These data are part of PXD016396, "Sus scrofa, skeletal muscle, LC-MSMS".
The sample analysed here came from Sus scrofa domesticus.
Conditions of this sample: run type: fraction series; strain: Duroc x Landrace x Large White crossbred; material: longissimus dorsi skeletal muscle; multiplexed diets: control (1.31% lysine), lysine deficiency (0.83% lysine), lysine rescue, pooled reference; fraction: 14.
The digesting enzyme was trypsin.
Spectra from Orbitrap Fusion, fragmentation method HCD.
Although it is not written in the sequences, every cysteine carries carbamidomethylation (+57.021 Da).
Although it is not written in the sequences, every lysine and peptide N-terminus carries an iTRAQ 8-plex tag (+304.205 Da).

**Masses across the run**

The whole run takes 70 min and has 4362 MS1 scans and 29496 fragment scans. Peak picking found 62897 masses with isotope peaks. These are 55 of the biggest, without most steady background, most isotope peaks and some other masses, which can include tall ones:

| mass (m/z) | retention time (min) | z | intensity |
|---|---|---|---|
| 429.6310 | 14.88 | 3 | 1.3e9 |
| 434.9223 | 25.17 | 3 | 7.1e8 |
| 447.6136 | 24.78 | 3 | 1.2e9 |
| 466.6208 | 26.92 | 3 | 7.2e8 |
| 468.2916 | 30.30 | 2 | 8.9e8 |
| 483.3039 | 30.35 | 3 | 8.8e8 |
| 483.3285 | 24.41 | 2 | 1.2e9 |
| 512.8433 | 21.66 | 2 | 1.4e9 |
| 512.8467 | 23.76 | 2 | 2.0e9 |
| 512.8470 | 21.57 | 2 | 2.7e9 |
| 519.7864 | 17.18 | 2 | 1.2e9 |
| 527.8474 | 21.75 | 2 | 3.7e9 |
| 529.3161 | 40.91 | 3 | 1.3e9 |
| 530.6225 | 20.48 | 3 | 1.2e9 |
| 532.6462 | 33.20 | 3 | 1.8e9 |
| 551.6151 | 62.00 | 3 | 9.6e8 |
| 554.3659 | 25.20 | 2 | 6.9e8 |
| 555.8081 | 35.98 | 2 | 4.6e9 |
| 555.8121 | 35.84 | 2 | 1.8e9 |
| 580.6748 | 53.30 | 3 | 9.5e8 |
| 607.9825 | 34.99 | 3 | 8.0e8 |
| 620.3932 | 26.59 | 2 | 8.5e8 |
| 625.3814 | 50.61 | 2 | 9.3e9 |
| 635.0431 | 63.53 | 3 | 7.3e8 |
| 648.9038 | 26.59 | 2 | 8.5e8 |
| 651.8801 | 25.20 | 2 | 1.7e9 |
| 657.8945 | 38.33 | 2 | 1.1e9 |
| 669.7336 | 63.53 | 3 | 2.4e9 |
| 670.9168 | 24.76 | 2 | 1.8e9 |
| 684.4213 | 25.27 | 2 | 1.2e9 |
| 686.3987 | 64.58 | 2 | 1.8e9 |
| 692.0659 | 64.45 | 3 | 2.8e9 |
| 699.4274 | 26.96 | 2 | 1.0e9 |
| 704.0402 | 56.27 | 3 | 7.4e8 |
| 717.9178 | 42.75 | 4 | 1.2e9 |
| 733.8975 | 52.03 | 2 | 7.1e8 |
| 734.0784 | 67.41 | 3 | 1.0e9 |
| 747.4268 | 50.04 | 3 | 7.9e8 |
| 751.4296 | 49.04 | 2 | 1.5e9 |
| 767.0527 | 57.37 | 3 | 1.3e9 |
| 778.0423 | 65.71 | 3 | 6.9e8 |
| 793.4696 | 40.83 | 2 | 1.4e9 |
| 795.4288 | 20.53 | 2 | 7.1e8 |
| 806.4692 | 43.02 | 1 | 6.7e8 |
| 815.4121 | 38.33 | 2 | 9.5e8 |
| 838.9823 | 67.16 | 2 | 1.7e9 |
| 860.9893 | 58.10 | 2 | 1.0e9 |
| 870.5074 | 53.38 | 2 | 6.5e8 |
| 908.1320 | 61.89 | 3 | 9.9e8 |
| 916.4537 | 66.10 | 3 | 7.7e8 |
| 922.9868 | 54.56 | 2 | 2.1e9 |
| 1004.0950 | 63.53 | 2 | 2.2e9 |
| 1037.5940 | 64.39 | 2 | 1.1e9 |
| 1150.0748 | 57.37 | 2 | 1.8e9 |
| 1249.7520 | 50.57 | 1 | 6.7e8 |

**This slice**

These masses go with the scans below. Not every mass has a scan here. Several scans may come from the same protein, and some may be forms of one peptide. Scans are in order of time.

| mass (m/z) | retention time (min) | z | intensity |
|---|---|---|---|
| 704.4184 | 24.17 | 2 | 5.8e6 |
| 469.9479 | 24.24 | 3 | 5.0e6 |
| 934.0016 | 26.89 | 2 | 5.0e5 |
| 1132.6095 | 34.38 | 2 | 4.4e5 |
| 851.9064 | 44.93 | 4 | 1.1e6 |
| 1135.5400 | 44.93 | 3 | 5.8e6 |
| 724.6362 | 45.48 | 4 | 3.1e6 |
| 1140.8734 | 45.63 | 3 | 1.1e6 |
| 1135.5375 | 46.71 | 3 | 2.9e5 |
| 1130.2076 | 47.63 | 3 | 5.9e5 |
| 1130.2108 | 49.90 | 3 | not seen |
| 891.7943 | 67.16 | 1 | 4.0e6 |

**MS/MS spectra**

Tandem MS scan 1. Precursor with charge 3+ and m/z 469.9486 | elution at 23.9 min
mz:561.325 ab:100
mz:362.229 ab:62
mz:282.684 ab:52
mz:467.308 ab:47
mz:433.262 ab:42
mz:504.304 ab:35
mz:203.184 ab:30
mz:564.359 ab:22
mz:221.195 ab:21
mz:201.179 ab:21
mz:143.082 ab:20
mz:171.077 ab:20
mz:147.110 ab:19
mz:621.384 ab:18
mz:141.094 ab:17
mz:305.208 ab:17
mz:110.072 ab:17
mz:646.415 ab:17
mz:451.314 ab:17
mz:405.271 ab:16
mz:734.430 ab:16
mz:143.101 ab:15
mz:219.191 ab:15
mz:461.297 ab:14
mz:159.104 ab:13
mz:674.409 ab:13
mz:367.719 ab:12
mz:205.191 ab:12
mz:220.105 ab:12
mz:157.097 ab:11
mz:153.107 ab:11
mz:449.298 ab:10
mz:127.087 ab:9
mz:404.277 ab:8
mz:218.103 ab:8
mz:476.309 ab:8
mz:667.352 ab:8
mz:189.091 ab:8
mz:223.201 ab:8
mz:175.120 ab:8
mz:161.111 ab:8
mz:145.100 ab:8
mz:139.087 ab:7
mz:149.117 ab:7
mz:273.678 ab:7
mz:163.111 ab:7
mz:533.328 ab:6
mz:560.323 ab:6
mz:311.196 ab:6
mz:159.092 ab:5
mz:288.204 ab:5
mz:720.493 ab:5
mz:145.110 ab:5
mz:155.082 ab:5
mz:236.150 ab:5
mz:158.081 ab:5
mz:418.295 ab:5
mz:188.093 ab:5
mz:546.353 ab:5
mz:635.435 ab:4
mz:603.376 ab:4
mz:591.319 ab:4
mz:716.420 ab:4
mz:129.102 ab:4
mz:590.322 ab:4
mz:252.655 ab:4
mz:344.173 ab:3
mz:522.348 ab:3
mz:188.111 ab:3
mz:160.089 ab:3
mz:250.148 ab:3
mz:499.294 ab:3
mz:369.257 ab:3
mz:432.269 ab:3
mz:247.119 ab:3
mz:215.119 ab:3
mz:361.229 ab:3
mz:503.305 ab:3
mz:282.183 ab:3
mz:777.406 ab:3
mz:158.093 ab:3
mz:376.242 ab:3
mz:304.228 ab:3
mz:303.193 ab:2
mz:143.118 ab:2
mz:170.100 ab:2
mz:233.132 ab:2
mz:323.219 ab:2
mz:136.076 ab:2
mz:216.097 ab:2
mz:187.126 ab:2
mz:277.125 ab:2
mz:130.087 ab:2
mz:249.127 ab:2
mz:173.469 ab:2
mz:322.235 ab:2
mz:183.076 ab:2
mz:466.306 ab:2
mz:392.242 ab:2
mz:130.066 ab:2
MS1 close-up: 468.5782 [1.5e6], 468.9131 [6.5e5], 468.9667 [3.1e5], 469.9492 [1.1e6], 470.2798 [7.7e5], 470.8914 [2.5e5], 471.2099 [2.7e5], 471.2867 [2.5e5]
Best match: GAAGLP(+15.99)GP(+15.99)K
Estimated confidence: strong
Assignments: y2(2+) at 282.684; whole tag at 305.208; y3(2+) at 311.196; b1 at 362.229; y4(2+) at 367.719; a2 at 405.271; y1 at 451.314; a3 at 476.309; b3 at 504.304; a4 at 533.328; y2-18 at 546.353; b4 at 561.325; y2 at 564.359; y3-18 at 603.376; y3 at 621.384; a5 at 646.415; b5 at 674.409; y4-18 at 716.420; y4 at 734.430

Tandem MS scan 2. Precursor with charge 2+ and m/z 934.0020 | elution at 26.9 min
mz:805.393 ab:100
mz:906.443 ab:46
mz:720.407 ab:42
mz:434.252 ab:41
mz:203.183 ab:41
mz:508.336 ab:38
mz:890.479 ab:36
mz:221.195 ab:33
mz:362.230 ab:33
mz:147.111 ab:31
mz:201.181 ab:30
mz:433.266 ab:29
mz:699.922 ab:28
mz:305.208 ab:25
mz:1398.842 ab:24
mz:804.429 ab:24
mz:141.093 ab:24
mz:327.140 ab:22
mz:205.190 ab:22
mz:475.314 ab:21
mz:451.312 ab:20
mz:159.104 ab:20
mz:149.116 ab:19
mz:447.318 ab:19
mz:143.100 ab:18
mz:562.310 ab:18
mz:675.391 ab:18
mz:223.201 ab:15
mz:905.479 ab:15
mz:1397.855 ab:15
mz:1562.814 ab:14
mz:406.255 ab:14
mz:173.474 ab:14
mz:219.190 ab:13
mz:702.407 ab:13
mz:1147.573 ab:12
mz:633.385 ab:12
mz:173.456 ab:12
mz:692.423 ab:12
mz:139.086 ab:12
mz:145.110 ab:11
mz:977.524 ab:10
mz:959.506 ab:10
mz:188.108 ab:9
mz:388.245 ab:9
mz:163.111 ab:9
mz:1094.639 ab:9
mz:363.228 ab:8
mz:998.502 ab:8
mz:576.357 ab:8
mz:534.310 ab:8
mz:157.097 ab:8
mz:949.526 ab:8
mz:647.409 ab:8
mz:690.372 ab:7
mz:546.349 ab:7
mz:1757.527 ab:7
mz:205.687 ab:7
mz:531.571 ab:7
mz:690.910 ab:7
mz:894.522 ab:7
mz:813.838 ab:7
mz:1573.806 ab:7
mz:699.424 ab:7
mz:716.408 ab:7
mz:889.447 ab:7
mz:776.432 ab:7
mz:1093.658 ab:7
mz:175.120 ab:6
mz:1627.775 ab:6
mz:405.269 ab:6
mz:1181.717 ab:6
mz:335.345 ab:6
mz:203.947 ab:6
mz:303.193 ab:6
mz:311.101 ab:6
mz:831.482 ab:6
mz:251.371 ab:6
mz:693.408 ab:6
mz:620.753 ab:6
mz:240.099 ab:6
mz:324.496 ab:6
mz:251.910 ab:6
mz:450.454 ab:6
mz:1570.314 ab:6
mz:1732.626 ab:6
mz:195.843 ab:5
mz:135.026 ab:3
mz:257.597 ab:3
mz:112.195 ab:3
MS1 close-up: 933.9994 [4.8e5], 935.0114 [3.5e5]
Best match: GLTGSP(+15.99)GSP(+15.99)GPDGK
Estimated confidence: very weak
Could also be: GLTGSP(+15.99)GSPGP(+15.99)DGK - very weak
Positional isomers that this scan does not fully resolve.
Assignments under the best match: whole tag at 305.208; b1 at 362.230; a2 at 447.318; y1 at 451.312; b2 at 475.314; y2 at 508.336; b3 at 576.357; b4 at 633.385; b5-18 at 702.407; b5 at 720.407; b7 at 890.479; b8-18 at 959.506; b8 at 977.524; b10 at 1147.573

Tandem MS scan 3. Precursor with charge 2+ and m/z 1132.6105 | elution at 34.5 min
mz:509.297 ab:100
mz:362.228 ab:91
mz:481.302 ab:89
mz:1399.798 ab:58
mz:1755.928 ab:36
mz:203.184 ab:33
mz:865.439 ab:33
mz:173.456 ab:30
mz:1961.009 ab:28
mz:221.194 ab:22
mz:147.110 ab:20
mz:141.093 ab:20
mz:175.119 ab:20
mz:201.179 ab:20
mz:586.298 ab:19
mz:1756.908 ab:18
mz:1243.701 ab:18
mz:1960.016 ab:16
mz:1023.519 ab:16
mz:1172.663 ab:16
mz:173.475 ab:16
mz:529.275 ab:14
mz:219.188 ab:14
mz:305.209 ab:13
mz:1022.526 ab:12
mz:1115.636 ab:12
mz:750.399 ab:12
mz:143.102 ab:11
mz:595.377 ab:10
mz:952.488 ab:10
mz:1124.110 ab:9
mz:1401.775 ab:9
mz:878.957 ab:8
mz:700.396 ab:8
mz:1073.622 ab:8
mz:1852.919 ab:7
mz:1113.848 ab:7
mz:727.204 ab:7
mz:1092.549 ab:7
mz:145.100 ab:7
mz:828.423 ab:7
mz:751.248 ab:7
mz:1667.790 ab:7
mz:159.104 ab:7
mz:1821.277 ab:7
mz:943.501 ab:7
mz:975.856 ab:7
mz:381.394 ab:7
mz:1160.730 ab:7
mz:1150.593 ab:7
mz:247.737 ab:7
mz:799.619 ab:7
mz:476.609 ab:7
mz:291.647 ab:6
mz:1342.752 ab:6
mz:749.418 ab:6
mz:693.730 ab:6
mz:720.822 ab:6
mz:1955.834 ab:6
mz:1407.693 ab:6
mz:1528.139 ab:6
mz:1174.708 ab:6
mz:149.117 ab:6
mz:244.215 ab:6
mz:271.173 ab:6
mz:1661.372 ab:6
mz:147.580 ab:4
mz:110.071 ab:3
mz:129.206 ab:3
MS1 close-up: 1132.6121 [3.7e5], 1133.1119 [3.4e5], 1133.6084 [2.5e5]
Best match: GFP(+15.99)GADGVAGPKGPAGER
Estimated confidence: moderate
Assignments: y1 at 175.119; whole tag at 305.209; b1 at 362.228; a2 at 481.302; b2 at 509.297; y5 at 529.275; y6 at 586.298; y12(2+) at 700.396; b5 at 750.399; b6 at 865.439; y17-17(2+) at 943.501; b9 at 1092.549; y8 at 1115.636; p-17(2+) at 1124.110; y9 at 1172.663; y10 at 1243.701; y11 at 1342.752; y12 at 1399.798; y16 at 1755.928

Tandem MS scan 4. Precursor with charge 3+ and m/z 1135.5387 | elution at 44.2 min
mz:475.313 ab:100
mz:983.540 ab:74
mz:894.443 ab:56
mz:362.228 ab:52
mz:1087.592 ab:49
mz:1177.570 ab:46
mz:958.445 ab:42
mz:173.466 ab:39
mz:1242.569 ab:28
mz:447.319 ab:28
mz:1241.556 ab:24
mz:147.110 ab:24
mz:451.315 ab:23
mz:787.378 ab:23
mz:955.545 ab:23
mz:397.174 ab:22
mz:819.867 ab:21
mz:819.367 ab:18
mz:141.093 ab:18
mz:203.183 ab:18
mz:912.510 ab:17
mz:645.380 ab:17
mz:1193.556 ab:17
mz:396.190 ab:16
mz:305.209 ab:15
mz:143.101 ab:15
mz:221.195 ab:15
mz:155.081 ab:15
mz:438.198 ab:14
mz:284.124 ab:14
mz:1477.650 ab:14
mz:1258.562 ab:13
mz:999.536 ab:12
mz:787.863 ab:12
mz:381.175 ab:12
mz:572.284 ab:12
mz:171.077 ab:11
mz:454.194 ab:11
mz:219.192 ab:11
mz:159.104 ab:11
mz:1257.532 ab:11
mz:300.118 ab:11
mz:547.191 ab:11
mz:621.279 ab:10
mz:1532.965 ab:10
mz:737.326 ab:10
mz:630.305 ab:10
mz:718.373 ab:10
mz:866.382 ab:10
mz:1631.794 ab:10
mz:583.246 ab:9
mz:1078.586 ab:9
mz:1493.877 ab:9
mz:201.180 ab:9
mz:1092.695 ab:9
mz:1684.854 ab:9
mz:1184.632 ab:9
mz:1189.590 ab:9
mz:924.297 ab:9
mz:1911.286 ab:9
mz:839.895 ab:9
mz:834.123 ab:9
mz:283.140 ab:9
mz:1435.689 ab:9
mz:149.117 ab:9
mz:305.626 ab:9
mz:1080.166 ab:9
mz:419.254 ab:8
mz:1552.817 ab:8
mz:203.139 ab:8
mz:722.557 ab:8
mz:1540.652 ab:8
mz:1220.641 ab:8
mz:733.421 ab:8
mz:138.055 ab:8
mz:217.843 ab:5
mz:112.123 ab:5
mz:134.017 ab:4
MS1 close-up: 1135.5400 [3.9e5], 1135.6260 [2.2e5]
Best match: GLP(+15.99)GPP(+15.99)GAP(+15.99)GPQGFQGPP(+15.99)GEPGEP(+15.99)GASGPM(+15.99)GPR
Estimated confidence: very weak
Assignments: internal GPQ at 283.140; internal GEP at 284.124; internal P(+15.99)GE at 300.118; whole tag at 305.209; b1 at 362.228; internal P(+15.99)GPP(+15.99) at 381.175; internal P(+15.99)GPP(+15.99)G at 438.198; a2 at 447.319; b2 at 475.313; y13(2+) at 621.279; y6 at 630.305; b4 at 645.380; y17(2+) at 819.367; y17(2+) M+1 at 819.867; y10-64 at 894.443; b7 at 912.510; a8 at 955.545; y10 at 958.445; b8 at 983.540; b9-18 at 1078.586; y13 at 1241.556; y13 M+1 at 1242.569; y16 at 1540.652

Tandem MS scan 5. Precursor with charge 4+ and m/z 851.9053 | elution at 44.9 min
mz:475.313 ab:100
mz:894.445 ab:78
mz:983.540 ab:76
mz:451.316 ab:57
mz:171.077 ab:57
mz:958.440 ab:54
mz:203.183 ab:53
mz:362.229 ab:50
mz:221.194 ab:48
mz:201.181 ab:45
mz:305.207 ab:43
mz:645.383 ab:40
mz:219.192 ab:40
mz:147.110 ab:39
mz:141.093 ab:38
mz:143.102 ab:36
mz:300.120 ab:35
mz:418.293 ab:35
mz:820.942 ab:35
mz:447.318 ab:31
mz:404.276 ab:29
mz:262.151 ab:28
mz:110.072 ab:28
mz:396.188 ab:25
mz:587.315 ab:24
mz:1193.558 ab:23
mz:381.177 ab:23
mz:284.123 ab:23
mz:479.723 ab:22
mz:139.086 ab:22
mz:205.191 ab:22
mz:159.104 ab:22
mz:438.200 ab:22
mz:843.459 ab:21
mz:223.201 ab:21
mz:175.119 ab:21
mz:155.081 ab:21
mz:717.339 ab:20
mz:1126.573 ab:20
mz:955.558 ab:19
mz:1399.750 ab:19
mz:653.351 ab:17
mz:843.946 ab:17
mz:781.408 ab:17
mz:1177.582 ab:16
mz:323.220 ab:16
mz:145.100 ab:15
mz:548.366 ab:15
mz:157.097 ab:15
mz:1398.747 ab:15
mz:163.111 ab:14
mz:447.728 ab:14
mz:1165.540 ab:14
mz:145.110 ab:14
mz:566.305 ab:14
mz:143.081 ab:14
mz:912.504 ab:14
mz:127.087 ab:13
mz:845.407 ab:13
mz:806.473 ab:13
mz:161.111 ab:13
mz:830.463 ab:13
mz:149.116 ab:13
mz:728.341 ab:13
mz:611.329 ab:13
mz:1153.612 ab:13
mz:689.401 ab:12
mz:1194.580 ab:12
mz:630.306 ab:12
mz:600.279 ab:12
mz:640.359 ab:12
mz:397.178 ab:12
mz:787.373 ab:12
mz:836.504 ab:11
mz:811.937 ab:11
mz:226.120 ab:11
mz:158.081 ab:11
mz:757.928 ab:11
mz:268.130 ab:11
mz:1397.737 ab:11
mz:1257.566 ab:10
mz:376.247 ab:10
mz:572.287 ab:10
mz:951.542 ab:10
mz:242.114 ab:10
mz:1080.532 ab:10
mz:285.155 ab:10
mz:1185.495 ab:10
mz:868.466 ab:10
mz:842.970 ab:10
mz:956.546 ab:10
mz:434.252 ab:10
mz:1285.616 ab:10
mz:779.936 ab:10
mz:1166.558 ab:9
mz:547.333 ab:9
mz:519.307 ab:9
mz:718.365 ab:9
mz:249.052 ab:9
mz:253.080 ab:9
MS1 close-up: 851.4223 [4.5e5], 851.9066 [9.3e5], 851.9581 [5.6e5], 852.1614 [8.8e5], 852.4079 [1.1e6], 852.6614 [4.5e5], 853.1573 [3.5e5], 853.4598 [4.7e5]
Best match: GLP(+15.99)GPP(+15.99)GAP(+15.99)GPQGFQGPPGEP(+15.99)GEP(+15.99)GASGPM(+15.99)GPR
Estimated confidence: very weak
Assignments: y1 at 175.119; internal P(+15.99)GA at 242.114; internal P(+15.99)GP at 268.130; internal PGE at 284.123; internal GEP(+15.99) at 300.120; b1 at 362.229; internal P(+15.99)GPP(+15.99) at 381.177; internal P(+15.99)GPQ at 396.188; internal P(+15.99)GPP(+15.99)G at 438.200; a2 at 447.318; y10-64(2+) at 447.728; b2 at 475.313; y10(2+) at 479.723; y6-64 at 566.305; internal P(+15.99)GPQGF at 600.279; y6 at 630.306; b4 at 645.383; y7 at 717.339; y9 at 845.407; y10-64 at 894.445; b7 at 912.504; y10 at 958.440; b8 at 983.540; b10 at 1153.612; y13-64 at 1193.558; y13 at 1257.566

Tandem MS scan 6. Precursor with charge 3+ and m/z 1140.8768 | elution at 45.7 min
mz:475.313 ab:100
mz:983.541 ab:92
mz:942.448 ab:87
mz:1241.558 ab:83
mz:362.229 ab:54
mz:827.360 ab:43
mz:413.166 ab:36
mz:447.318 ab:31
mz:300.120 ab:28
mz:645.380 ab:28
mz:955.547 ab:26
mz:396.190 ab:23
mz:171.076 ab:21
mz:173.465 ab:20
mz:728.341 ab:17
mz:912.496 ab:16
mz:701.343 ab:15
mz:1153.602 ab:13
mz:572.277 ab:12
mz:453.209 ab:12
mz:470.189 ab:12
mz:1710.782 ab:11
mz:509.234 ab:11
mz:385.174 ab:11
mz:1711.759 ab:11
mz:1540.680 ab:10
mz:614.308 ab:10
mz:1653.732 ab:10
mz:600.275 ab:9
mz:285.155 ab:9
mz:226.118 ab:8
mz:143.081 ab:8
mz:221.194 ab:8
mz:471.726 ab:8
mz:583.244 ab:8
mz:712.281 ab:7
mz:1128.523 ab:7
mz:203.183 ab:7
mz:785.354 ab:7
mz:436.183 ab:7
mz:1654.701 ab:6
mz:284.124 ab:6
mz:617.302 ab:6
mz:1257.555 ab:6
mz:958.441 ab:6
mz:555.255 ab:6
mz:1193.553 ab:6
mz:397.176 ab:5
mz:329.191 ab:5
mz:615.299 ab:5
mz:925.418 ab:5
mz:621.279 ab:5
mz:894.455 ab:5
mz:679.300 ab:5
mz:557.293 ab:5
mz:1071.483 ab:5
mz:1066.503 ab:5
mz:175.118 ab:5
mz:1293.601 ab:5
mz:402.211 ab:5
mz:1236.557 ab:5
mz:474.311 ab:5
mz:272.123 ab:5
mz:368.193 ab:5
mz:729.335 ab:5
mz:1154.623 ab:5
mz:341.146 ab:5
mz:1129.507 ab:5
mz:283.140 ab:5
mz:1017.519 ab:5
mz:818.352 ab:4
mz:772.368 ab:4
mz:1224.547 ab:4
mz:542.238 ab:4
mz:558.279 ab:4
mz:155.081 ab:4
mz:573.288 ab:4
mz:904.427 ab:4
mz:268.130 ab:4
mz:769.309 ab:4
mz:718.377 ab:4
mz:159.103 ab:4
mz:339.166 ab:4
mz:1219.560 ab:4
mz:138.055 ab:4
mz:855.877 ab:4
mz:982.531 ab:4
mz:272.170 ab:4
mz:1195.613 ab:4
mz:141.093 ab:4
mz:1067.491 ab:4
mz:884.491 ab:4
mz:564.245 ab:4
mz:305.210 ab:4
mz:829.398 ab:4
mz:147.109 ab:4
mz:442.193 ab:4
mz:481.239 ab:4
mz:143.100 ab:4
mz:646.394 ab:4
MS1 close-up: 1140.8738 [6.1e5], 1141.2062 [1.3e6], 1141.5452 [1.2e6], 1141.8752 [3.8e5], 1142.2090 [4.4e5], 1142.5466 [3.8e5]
Best match: GLP(+15.99)GP(+15.99)PGAP(+15.99)GPQGFQGP(+15.99)P(+15.99)GEP(+15.99)GEP(+15.99)GASGPMGPR
Estimated confidence: moderate
Assignments: internal P(+15.99)G-28 at 143.081; internal PG at 155.081; internal P(+15.99)G at 171.076; y1 at 175.118; internal PQ at 226.118; internal GP(+15.99)P at 268.130; y2 at 272.170; internal GPQ at 283.140; internal P(+15.99)GP(+15.99) at 284.124; internal P(+15.99)GE at 300.120; whole tag at 305.210; y3 at 329.191; internal P(+15.99)PGA at 339.166; internal GP(+15.99)P(+15.99)G at 341.146; b1 at 362.229; internal P(+15.99)GPQ at 396.190; internal P(+15.99)P(+15.99)GE at 413.166; a2 at 447.318; internal P(+15.99)GPQG at 453.209; internal P(+15.99)GEP(+15.99)G at 470.189; y10(2+) at 471.726; b2 at 475.313; internal P(+15.99)GP(+15.99)PGA at 509.234; y5 at 557.293; internal P(+15.99)GPQGF at 600.275; y6 at 614.308; y13(2+) at 621.279; b4 at 645.380; y7 at 701.343; y8 at 772.368; y17-18(2+) at 818.352; y17(2+) at 827.360; y9 at 829.398; y18(2+) at 855.877; b7 at 912.496; y10-17 at 925.418; y10 at 942.448; a8 at 955.547; b8 at 983.541; y11 at 1071.483; y12 at 1128.523; b10 at 1153.602; y25(2+) at 1219.560; y13-17 at 1224.547; y13 at 1241.558; y16 at 1540.680; y17 at 1653.732

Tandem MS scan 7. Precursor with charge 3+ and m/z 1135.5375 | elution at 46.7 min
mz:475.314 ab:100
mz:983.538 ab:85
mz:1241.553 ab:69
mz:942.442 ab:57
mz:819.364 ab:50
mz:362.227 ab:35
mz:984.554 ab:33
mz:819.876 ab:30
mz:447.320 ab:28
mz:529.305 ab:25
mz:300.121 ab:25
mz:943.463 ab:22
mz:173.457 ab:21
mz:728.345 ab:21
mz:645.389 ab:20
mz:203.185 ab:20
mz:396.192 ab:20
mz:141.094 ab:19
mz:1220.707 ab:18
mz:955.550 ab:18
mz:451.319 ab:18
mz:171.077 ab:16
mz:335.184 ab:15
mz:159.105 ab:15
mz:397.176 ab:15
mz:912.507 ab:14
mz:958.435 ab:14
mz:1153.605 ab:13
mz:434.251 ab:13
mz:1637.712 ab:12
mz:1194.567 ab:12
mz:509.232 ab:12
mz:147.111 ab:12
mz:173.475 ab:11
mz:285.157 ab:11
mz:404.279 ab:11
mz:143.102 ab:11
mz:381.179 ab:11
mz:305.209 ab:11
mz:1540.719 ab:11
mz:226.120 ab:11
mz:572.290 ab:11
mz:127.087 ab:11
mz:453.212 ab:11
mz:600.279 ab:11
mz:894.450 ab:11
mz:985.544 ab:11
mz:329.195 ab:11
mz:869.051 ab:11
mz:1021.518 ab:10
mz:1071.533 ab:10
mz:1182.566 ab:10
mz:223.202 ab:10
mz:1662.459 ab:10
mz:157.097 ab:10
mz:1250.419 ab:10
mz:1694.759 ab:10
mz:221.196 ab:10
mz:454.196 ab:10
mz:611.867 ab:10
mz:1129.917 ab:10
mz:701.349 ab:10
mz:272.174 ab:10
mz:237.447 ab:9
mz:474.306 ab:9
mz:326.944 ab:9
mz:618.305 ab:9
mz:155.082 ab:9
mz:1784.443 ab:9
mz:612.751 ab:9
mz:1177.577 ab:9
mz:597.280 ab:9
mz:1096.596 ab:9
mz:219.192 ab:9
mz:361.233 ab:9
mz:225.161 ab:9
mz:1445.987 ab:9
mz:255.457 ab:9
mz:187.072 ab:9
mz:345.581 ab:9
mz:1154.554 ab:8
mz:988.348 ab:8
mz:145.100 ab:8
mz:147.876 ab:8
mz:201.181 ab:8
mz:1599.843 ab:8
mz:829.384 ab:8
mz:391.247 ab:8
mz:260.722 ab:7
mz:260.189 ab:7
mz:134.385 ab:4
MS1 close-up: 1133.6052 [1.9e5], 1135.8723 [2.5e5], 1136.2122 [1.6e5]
Best match: GLP(+15.99)GP(+15.99)PGAP(+15.99)GPQGFQGPP(+15.99)GEP(+15.99)GEP(+15.99)GASGPMGPR
Estimated confidence: very weak
Could also be: GLP(+15.99)GPP(+15.99)GAP(+15.99)GPQGFQGP(+15.99)PGEP(+15.99)GEP(+15.99)GASGPMGPR - very weak
Positional isomers that this scan does not fully resolve.
Assignments under the best match: internal PGA at 226.120; y2 at 272.174; whole tag at 305.209; y3 at 329.195; b1 at 362.227; internal P(+15.99)GP(+15.99)P at 381.179; a2 at 447.320; b2 at 475.314; internal P(+15.99)GP(+15.99)PGA at 509.232; y6-17 at 597.280; internal P(+15.99)GPQGF at 600.279; b4 at 645.389; y7 at 701.349; y17(2+) at 819.364; y9 at 829.384; b7 at 912.507; y10 at 942.442; a8 at 955.550; b8 at 983.538; b9 at 1096.596; b10 at 1153.605; y13 at 1241.553; y17 at 1637.712; y18 at 1694.759

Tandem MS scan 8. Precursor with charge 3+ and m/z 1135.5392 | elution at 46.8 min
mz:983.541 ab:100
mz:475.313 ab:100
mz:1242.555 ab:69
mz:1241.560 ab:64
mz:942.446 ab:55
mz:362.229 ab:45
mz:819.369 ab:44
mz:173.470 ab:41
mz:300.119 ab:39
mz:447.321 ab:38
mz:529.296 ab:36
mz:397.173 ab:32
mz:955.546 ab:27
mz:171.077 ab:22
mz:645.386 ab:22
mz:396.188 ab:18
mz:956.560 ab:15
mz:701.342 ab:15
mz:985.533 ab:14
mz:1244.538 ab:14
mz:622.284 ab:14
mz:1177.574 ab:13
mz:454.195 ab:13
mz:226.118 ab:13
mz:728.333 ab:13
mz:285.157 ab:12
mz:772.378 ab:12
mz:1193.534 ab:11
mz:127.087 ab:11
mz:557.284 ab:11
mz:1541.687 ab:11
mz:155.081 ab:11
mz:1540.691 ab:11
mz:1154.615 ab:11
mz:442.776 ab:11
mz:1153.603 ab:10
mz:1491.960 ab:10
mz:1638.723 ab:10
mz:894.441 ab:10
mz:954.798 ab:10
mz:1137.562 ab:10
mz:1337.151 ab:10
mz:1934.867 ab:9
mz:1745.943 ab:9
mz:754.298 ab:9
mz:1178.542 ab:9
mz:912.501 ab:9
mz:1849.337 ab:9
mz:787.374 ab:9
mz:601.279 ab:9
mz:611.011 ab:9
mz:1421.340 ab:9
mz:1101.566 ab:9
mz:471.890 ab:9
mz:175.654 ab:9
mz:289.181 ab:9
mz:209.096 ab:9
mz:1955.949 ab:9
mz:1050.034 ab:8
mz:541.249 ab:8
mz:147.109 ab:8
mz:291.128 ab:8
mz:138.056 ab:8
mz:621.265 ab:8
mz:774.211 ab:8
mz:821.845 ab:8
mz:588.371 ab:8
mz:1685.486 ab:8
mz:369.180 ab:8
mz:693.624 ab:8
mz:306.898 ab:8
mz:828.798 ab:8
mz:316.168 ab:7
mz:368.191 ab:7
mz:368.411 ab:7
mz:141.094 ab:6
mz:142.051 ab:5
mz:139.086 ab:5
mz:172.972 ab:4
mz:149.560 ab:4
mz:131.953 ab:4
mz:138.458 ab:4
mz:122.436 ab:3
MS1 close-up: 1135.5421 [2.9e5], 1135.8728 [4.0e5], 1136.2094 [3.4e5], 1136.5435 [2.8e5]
Best match: GLP(+15.99)GPP(+15.99)GAP(+15.99)GPQGFQGPP(+15.99)GEP(+15.99)GEP(+15.99)GASGPMGPR
Estimated confidence: very weak
Assignments: internal P(+15.99)GE at 300.119; b1 at 362.229; internal P(+15.99)GPQ at 396.188; internal PP(+15.99)GE at 397.173; a2 at 447.321; b2 at 475.313; y5 at 557.284; b3 at 588.371; b4 at 645.386; y7 at 701.342; y8 at 772.378; y17(2+) at 819.369; b7 at 912.501; y10 at 942.446; a8 at 955.546; b8 at 983.541; b10 at 1153.603; b10 M+1 at 1154.615; y13 at 1241.560; y13 M+1 at 1242.555; y16 at 1540.691; y16 M+1 at 1541.687

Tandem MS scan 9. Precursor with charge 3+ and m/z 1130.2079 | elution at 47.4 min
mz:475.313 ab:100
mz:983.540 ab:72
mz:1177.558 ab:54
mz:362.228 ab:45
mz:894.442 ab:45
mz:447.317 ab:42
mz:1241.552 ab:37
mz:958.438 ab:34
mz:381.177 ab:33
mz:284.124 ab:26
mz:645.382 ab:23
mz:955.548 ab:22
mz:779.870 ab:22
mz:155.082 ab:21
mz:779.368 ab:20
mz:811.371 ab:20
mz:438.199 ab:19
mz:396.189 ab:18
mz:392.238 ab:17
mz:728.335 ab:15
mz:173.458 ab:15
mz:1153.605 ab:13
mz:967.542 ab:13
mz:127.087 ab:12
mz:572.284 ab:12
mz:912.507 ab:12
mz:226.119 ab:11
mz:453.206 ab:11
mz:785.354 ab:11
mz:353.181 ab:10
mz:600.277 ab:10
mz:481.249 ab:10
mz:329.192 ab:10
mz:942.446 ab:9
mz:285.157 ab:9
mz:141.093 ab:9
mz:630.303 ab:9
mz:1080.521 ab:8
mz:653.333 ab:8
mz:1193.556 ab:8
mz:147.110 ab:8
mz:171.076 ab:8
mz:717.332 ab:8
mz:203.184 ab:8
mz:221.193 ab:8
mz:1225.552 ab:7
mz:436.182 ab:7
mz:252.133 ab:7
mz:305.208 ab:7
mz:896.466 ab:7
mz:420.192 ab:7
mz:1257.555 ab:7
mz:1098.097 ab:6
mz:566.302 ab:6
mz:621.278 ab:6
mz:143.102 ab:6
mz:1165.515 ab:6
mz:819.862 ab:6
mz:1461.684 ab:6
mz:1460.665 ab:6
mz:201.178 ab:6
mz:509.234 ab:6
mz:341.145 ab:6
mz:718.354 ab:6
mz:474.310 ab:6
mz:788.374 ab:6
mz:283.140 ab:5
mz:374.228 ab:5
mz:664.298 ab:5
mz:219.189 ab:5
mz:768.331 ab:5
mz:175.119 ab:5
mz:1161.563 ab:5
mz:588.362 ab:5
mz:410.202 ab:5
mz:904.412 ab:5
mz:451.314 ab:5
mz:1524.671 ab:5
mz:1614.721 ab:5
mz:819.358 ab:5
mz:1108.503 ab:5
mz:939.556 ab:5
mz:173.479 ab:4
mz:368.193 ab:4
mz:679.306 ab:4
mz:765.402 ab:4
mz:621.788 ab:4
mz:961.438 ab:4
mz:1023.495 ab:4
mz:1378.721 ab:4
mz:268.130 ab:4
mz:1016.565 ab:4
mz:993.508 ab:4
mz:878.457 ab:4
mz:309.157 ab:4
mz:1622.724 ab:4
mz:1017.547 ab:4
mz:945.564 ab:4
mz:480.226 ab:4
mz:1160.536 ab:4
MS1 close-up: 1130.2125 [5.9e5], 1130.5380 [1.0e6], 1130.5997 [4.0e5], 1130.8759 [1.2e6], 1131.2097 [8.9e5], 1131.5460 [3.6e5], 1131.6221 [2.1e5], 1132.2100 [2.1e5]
Best match: GLP(+15.99)GPP(+15.99)GAP(+15.99)GPQGFQGPPGEPGEP(+15.99)GASGPM(+15.99)GPR
Estimated confidence: moderate
Assignments: y1 at 175.119; internal GPP at 252.133; internal P(+15.99)GP at 268.130; internal GPQ at 283.140; internal PGE at 284.124; internal GPPG at 309.157; y3 at 329.192; internal GEPG at 341.145; b1 at 362.228; internal P(+15.99)GPP(+15.99) at 381.177; internal P(+15.99)GPQ at 396.189; internal P(+15.99)GPP(+15.99)G at 438.199; a2 at 447.317; internal P(+15.99)GPQG at 453.206; b2 at 475.313; internal P(+15.99)GPP(+15.99)GA at 509.234; y6-64 at 566.302; b3 at 588.362; internal P(+15.99)GPQGF at 600.277; y13(2+) at 621.278; y6 at 630.303; b4 at 645.382; y7-64 at 653.333; y7 at 717.332; y17-64(2+) at 779.368; y17-64(2+) M+1 at 779.870; y8 at 788.374; y17(2+) at 811.371; y10-64 at 894.442; b7 at 912.507; a8 at 955.548; y10 at 958.438; b8 at 983.540; b10 at 1153.605; y13-64 at 1177.558; y13 at 1241.552; b12 at 1378.721; y16-64 at 1460.665; y16 at 1524.671

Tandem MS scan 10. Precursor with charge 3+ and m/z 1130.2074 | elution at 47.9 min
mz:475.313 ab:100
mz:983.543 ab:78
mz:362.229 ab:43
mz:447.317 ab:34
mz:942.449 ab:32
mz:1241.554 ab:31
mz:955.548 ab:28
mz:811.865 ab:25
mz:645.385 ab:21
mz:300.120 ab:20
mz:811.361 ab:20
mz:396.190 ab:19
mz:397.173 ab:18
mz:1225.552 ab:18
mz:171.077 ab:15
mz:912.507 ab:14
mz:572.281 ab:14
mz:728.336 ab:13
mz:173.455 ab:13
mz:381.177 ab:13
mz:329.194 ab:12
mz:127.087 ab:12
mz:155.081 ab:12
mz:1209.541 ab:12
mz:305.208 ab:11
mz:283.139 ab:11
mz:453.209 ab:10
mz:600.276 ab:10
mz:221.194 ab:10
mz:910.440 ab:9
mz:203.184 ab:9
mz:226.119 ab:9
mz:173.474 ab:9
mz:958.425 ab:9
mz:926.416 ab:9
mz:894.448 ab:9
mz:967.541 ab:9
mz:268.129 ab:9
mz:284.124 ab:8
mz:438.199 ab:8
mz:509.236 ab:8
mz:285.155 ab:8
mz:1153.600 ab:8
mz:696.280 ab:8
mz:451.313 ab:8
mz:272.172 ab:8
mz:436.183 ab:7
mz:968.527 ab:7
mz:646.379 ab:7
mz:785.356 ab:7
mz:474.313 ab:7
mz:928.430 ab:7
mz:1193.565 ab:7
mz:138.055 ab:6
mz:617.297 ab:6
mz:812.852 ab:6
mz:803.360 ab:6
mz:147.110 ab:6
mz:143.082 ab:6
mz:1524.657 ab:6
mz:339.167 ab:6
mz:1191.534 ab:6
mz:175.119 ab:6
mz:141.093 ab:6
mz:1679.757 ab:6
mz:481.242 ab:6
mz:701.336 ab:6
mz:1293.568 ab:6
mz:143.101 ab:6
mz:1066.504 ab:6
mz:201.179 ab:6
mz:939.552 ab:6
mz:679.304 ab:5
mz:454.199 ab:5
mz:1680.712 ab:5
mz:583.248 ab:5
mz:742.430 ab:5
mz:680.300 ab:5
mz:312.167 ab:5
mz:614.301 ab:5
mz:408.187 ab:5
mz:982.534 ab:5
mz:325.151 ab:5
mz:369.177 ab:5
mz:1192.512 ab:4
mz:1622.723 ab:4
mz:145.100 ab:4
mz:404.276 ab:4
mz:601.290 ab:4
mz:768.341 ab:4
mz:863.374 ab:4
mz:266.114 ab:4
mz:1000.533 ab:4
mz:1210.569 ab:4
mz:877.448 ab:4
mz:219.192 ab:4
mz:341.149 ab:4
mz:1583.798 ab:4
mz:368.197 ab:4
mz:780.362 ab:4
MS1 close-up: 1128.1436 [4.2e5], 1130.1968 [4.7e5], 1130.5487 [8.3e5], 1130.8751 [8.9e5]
Best match: GLP(+15.99)GPP(+15.99)GAP(+15.99)GPQGFQGPPGEP(+15.99)GEP(+15.99)GASGPMGPR
Estimated confidence: weak
Could also be: GLP(+15.99)GPP(+15.99)GAP(+15.99)GPQGFQGPP(+15.99)GEPGEP(+15.99)GASGPMGPR - very weak
Positional isomers that this scan does not fully resolve.
Assignments under the best match: y1 at 175.119; internal PGE-18 at 266.114; internal P(+15.99)GP at 268.129; y2 at 272.172; internal GPQ at 283.139; internal PGE at 284.124; internal GEP(+15.99) at 300.120; y3-17 at 312.167; internal GPP(+15.99)G at 325.151; y3 at 329.194; internal PP(+15.99)GA at 339.167; b1 at 362.229; internal P(+15.99)GPP(+15.99) at 381.177; internal PGEP(+15.99) at 397.173; internal P(+15.99)GPP(+15.99)G at 438.199; a2 at 447.317; internal P(+15.99)GPQG at 453.209; b2 at 475.313; internal P(+15.99)GPP(+15.99)GA at 509.236; internal P(+15.99)GPQGF at 600.276; y6 at 614.301; b4 at 645.385; y7 at 701.336; b5 at 742.430; y17(2+) at 811.361; y17(2+) M+1 at 811.865; b7 at 912.507; y10 at 942.449; a8 at 955.548; b8 at 983.543; b10 at 1153.600; y13 at 1241.554; y16 at 1524.657

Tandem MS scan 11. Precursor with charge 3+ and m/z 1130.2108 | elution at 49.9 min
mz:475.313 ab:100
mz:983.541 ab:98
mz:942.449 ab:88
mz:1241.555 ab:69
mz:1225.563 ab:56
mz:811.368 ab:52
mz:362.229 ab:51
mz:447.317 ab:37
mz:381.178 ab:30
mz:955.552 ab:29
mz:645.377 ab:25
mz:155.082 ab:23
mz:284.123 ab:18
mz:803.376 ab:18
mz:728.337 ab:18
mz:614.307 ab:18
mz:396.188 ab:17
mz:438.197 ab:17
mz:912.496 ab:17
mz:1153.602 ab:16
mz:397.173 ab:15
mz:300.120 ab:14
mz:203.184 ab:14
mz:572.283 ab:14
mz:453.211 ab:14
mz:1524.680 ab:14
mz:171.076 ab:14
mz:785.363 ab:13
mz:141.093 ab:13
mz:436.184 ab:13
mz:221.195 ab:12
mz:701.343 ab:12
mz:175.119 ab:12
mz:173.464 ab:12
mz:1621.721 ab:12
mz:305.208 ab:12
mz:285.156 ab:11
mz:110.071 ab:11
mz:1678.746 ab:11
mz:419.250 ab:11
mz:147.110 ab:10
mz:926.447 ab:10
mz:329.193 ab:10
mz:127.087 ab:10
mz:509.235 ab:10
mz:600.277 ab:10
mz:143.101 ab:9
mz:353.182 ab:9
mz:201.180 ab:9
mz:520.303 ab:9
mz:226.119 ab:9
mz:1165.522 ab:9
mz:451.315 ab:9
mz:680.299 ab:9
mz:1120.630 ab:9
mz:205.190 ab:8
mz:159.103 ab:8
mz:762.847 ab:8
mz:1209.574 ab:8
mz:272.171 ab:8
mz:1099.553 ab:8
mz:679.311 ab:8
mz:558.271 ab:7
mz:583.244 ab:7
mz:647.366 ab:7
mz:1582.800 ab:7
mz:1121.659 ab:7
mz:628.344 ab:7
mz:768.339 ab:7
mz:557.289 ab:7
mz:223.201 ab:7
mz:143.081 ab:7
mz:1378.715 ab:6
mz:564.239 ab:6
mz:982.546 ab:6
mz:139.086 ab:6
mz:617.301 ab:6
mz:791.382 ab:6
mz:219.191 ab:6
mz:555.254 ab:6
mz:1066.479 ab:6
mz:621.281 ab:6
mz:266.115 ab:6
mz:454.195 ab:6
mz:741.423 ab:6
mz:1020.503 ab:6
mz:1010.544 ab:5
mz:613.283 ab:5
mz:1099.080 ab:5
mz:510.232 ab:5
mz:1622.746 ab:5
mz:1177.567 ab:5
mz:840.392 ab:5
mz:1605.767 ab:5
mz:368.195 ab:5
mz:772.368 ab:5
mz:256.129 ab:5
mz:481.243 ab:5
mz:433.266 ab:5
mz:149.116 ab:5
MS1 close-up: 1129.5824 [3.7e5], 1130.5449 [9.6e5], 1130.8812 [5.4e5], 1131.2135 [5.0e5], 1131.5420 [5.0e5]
Best match: GLP(+15.99)GPP(+15.99)GAP(+15.99)GPQGFQGPPGEP(+15.99)GEP(+15.99)GASGPMGPR
Estimated confidence: moderate
Assignments: internal GP-28 at 127.087; internal P(+15.99)G-28 at 143.081; internal GP at 155.082; internal P(+15.99)G at 171.076; y1 at 175.119; internal PQ at 226.119; internal PGE-18 at 266.115; y2 at 272.171; internal PGE at 284.123; internal GEP(+15.99) at 300.120; y3 at 329.193; b1 at 362.229; internal P(+15.99)GPP(+15.99) at 381.178; internal P(+15.99)GPQ at 396.188; internal PGEP(+15.99) at 397.173; internal P(+15.99)GPP(+15.99)G at 438.197; a2 at 447.317; internal P(+15.99)GPQG at 453.211; internal PGEP(+15.99)G at 454.195; b2 at 475.313; internal P(+15.99)GPP(+15.99)GA at 509.235; y5 at 557.289; internal P(+15.99)GPQGF at 600.277; y6 at 614.307; y13(2+) at 621.281; b4 at 645.377; y7 at 701.343; y16(2+) at 762.847; y8 at 772.368; y17(2+) at 811.368; b7 at 912.496; y10 at 942.449; a8 at 955.552; b8 at 983.541; b10 at 1153.602; y13 at 1241.555; b12 at 1378.715; y16 at 1524.680; b14 at 1582.800; y17 at 1621.721; y18 at 1678.746

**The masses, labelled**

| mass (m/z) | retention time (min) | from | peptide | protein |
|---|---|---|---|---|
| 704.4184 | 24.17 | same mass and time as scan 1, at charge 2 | GAAGLP(+15.99)GP(+15.99)K | COL1A1 |
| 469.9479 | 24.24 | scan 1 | GAAGLP(+15.99)GP(+15.99)K | COL1A1 |
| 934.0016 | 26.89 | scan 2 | GLTGSP(+15.99)GSP(+15.99)GPDGK (only a guess) | COL1A1, if the peptide is right |
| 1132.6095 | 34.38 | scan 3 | GFP(+15.99)GADGVAGPKGPAGER (uncertain) | COL1A1, if the peptide is right |
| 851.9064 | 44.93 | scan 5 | GLP(+15.99)GPP(+15.99)GAP(+15.99)GPQGFQGPPGEP(+15.99)GEP(+15.99)GASGPM(+15.99)GPR (only a guess) | COL1A1, if the peptide is right |
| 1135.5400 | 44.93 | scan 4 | GLP(+15.99)GPP(+15.99)GAP(+15.99)GPQGFQGPP(+15.99)GEPGEP(+15.99)GASGPM(+15.99)GPR (only a guess) | COL1A1, if the peptide is right |
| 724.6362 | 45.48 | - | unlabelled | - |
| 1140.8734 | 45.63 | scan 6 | GLP(+15.99)GP(+15.99)PGAP(+15.99)GPQGFQGP(+15.99)P(+15.99)GEP(+15.99)GEP(+15.99)GASGPMGPR (uncertain) | COL1A1, if the peptide is right |
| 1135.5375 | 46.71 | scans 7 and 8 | GLP(+15.99)GPP(+15.99)GAP(+15.99)GPQGFQGPP(+15.99)GEP(+15.99)GEP(+15.99)GASGPMGPR (only a guess) | COL1A1, if the peptide is right |
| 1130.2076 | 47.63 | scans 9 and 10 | GLP(+15.99)GPP(+15.99)GAP(+15.99)GPQGFQGPPGEPGEP(+15.99)GASGPM(+15.99)GPR (uncertain) | COL1A1, if the peptide is right |
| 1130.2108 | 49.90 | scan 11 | GLP(+15.99)GPP(+15.99)GAP(+15.99)GPQGFQGPPGEP(+15.99)GEP(+15.99)GASGPMGPR (uncertain) | COL1A1, if the peptide is right |
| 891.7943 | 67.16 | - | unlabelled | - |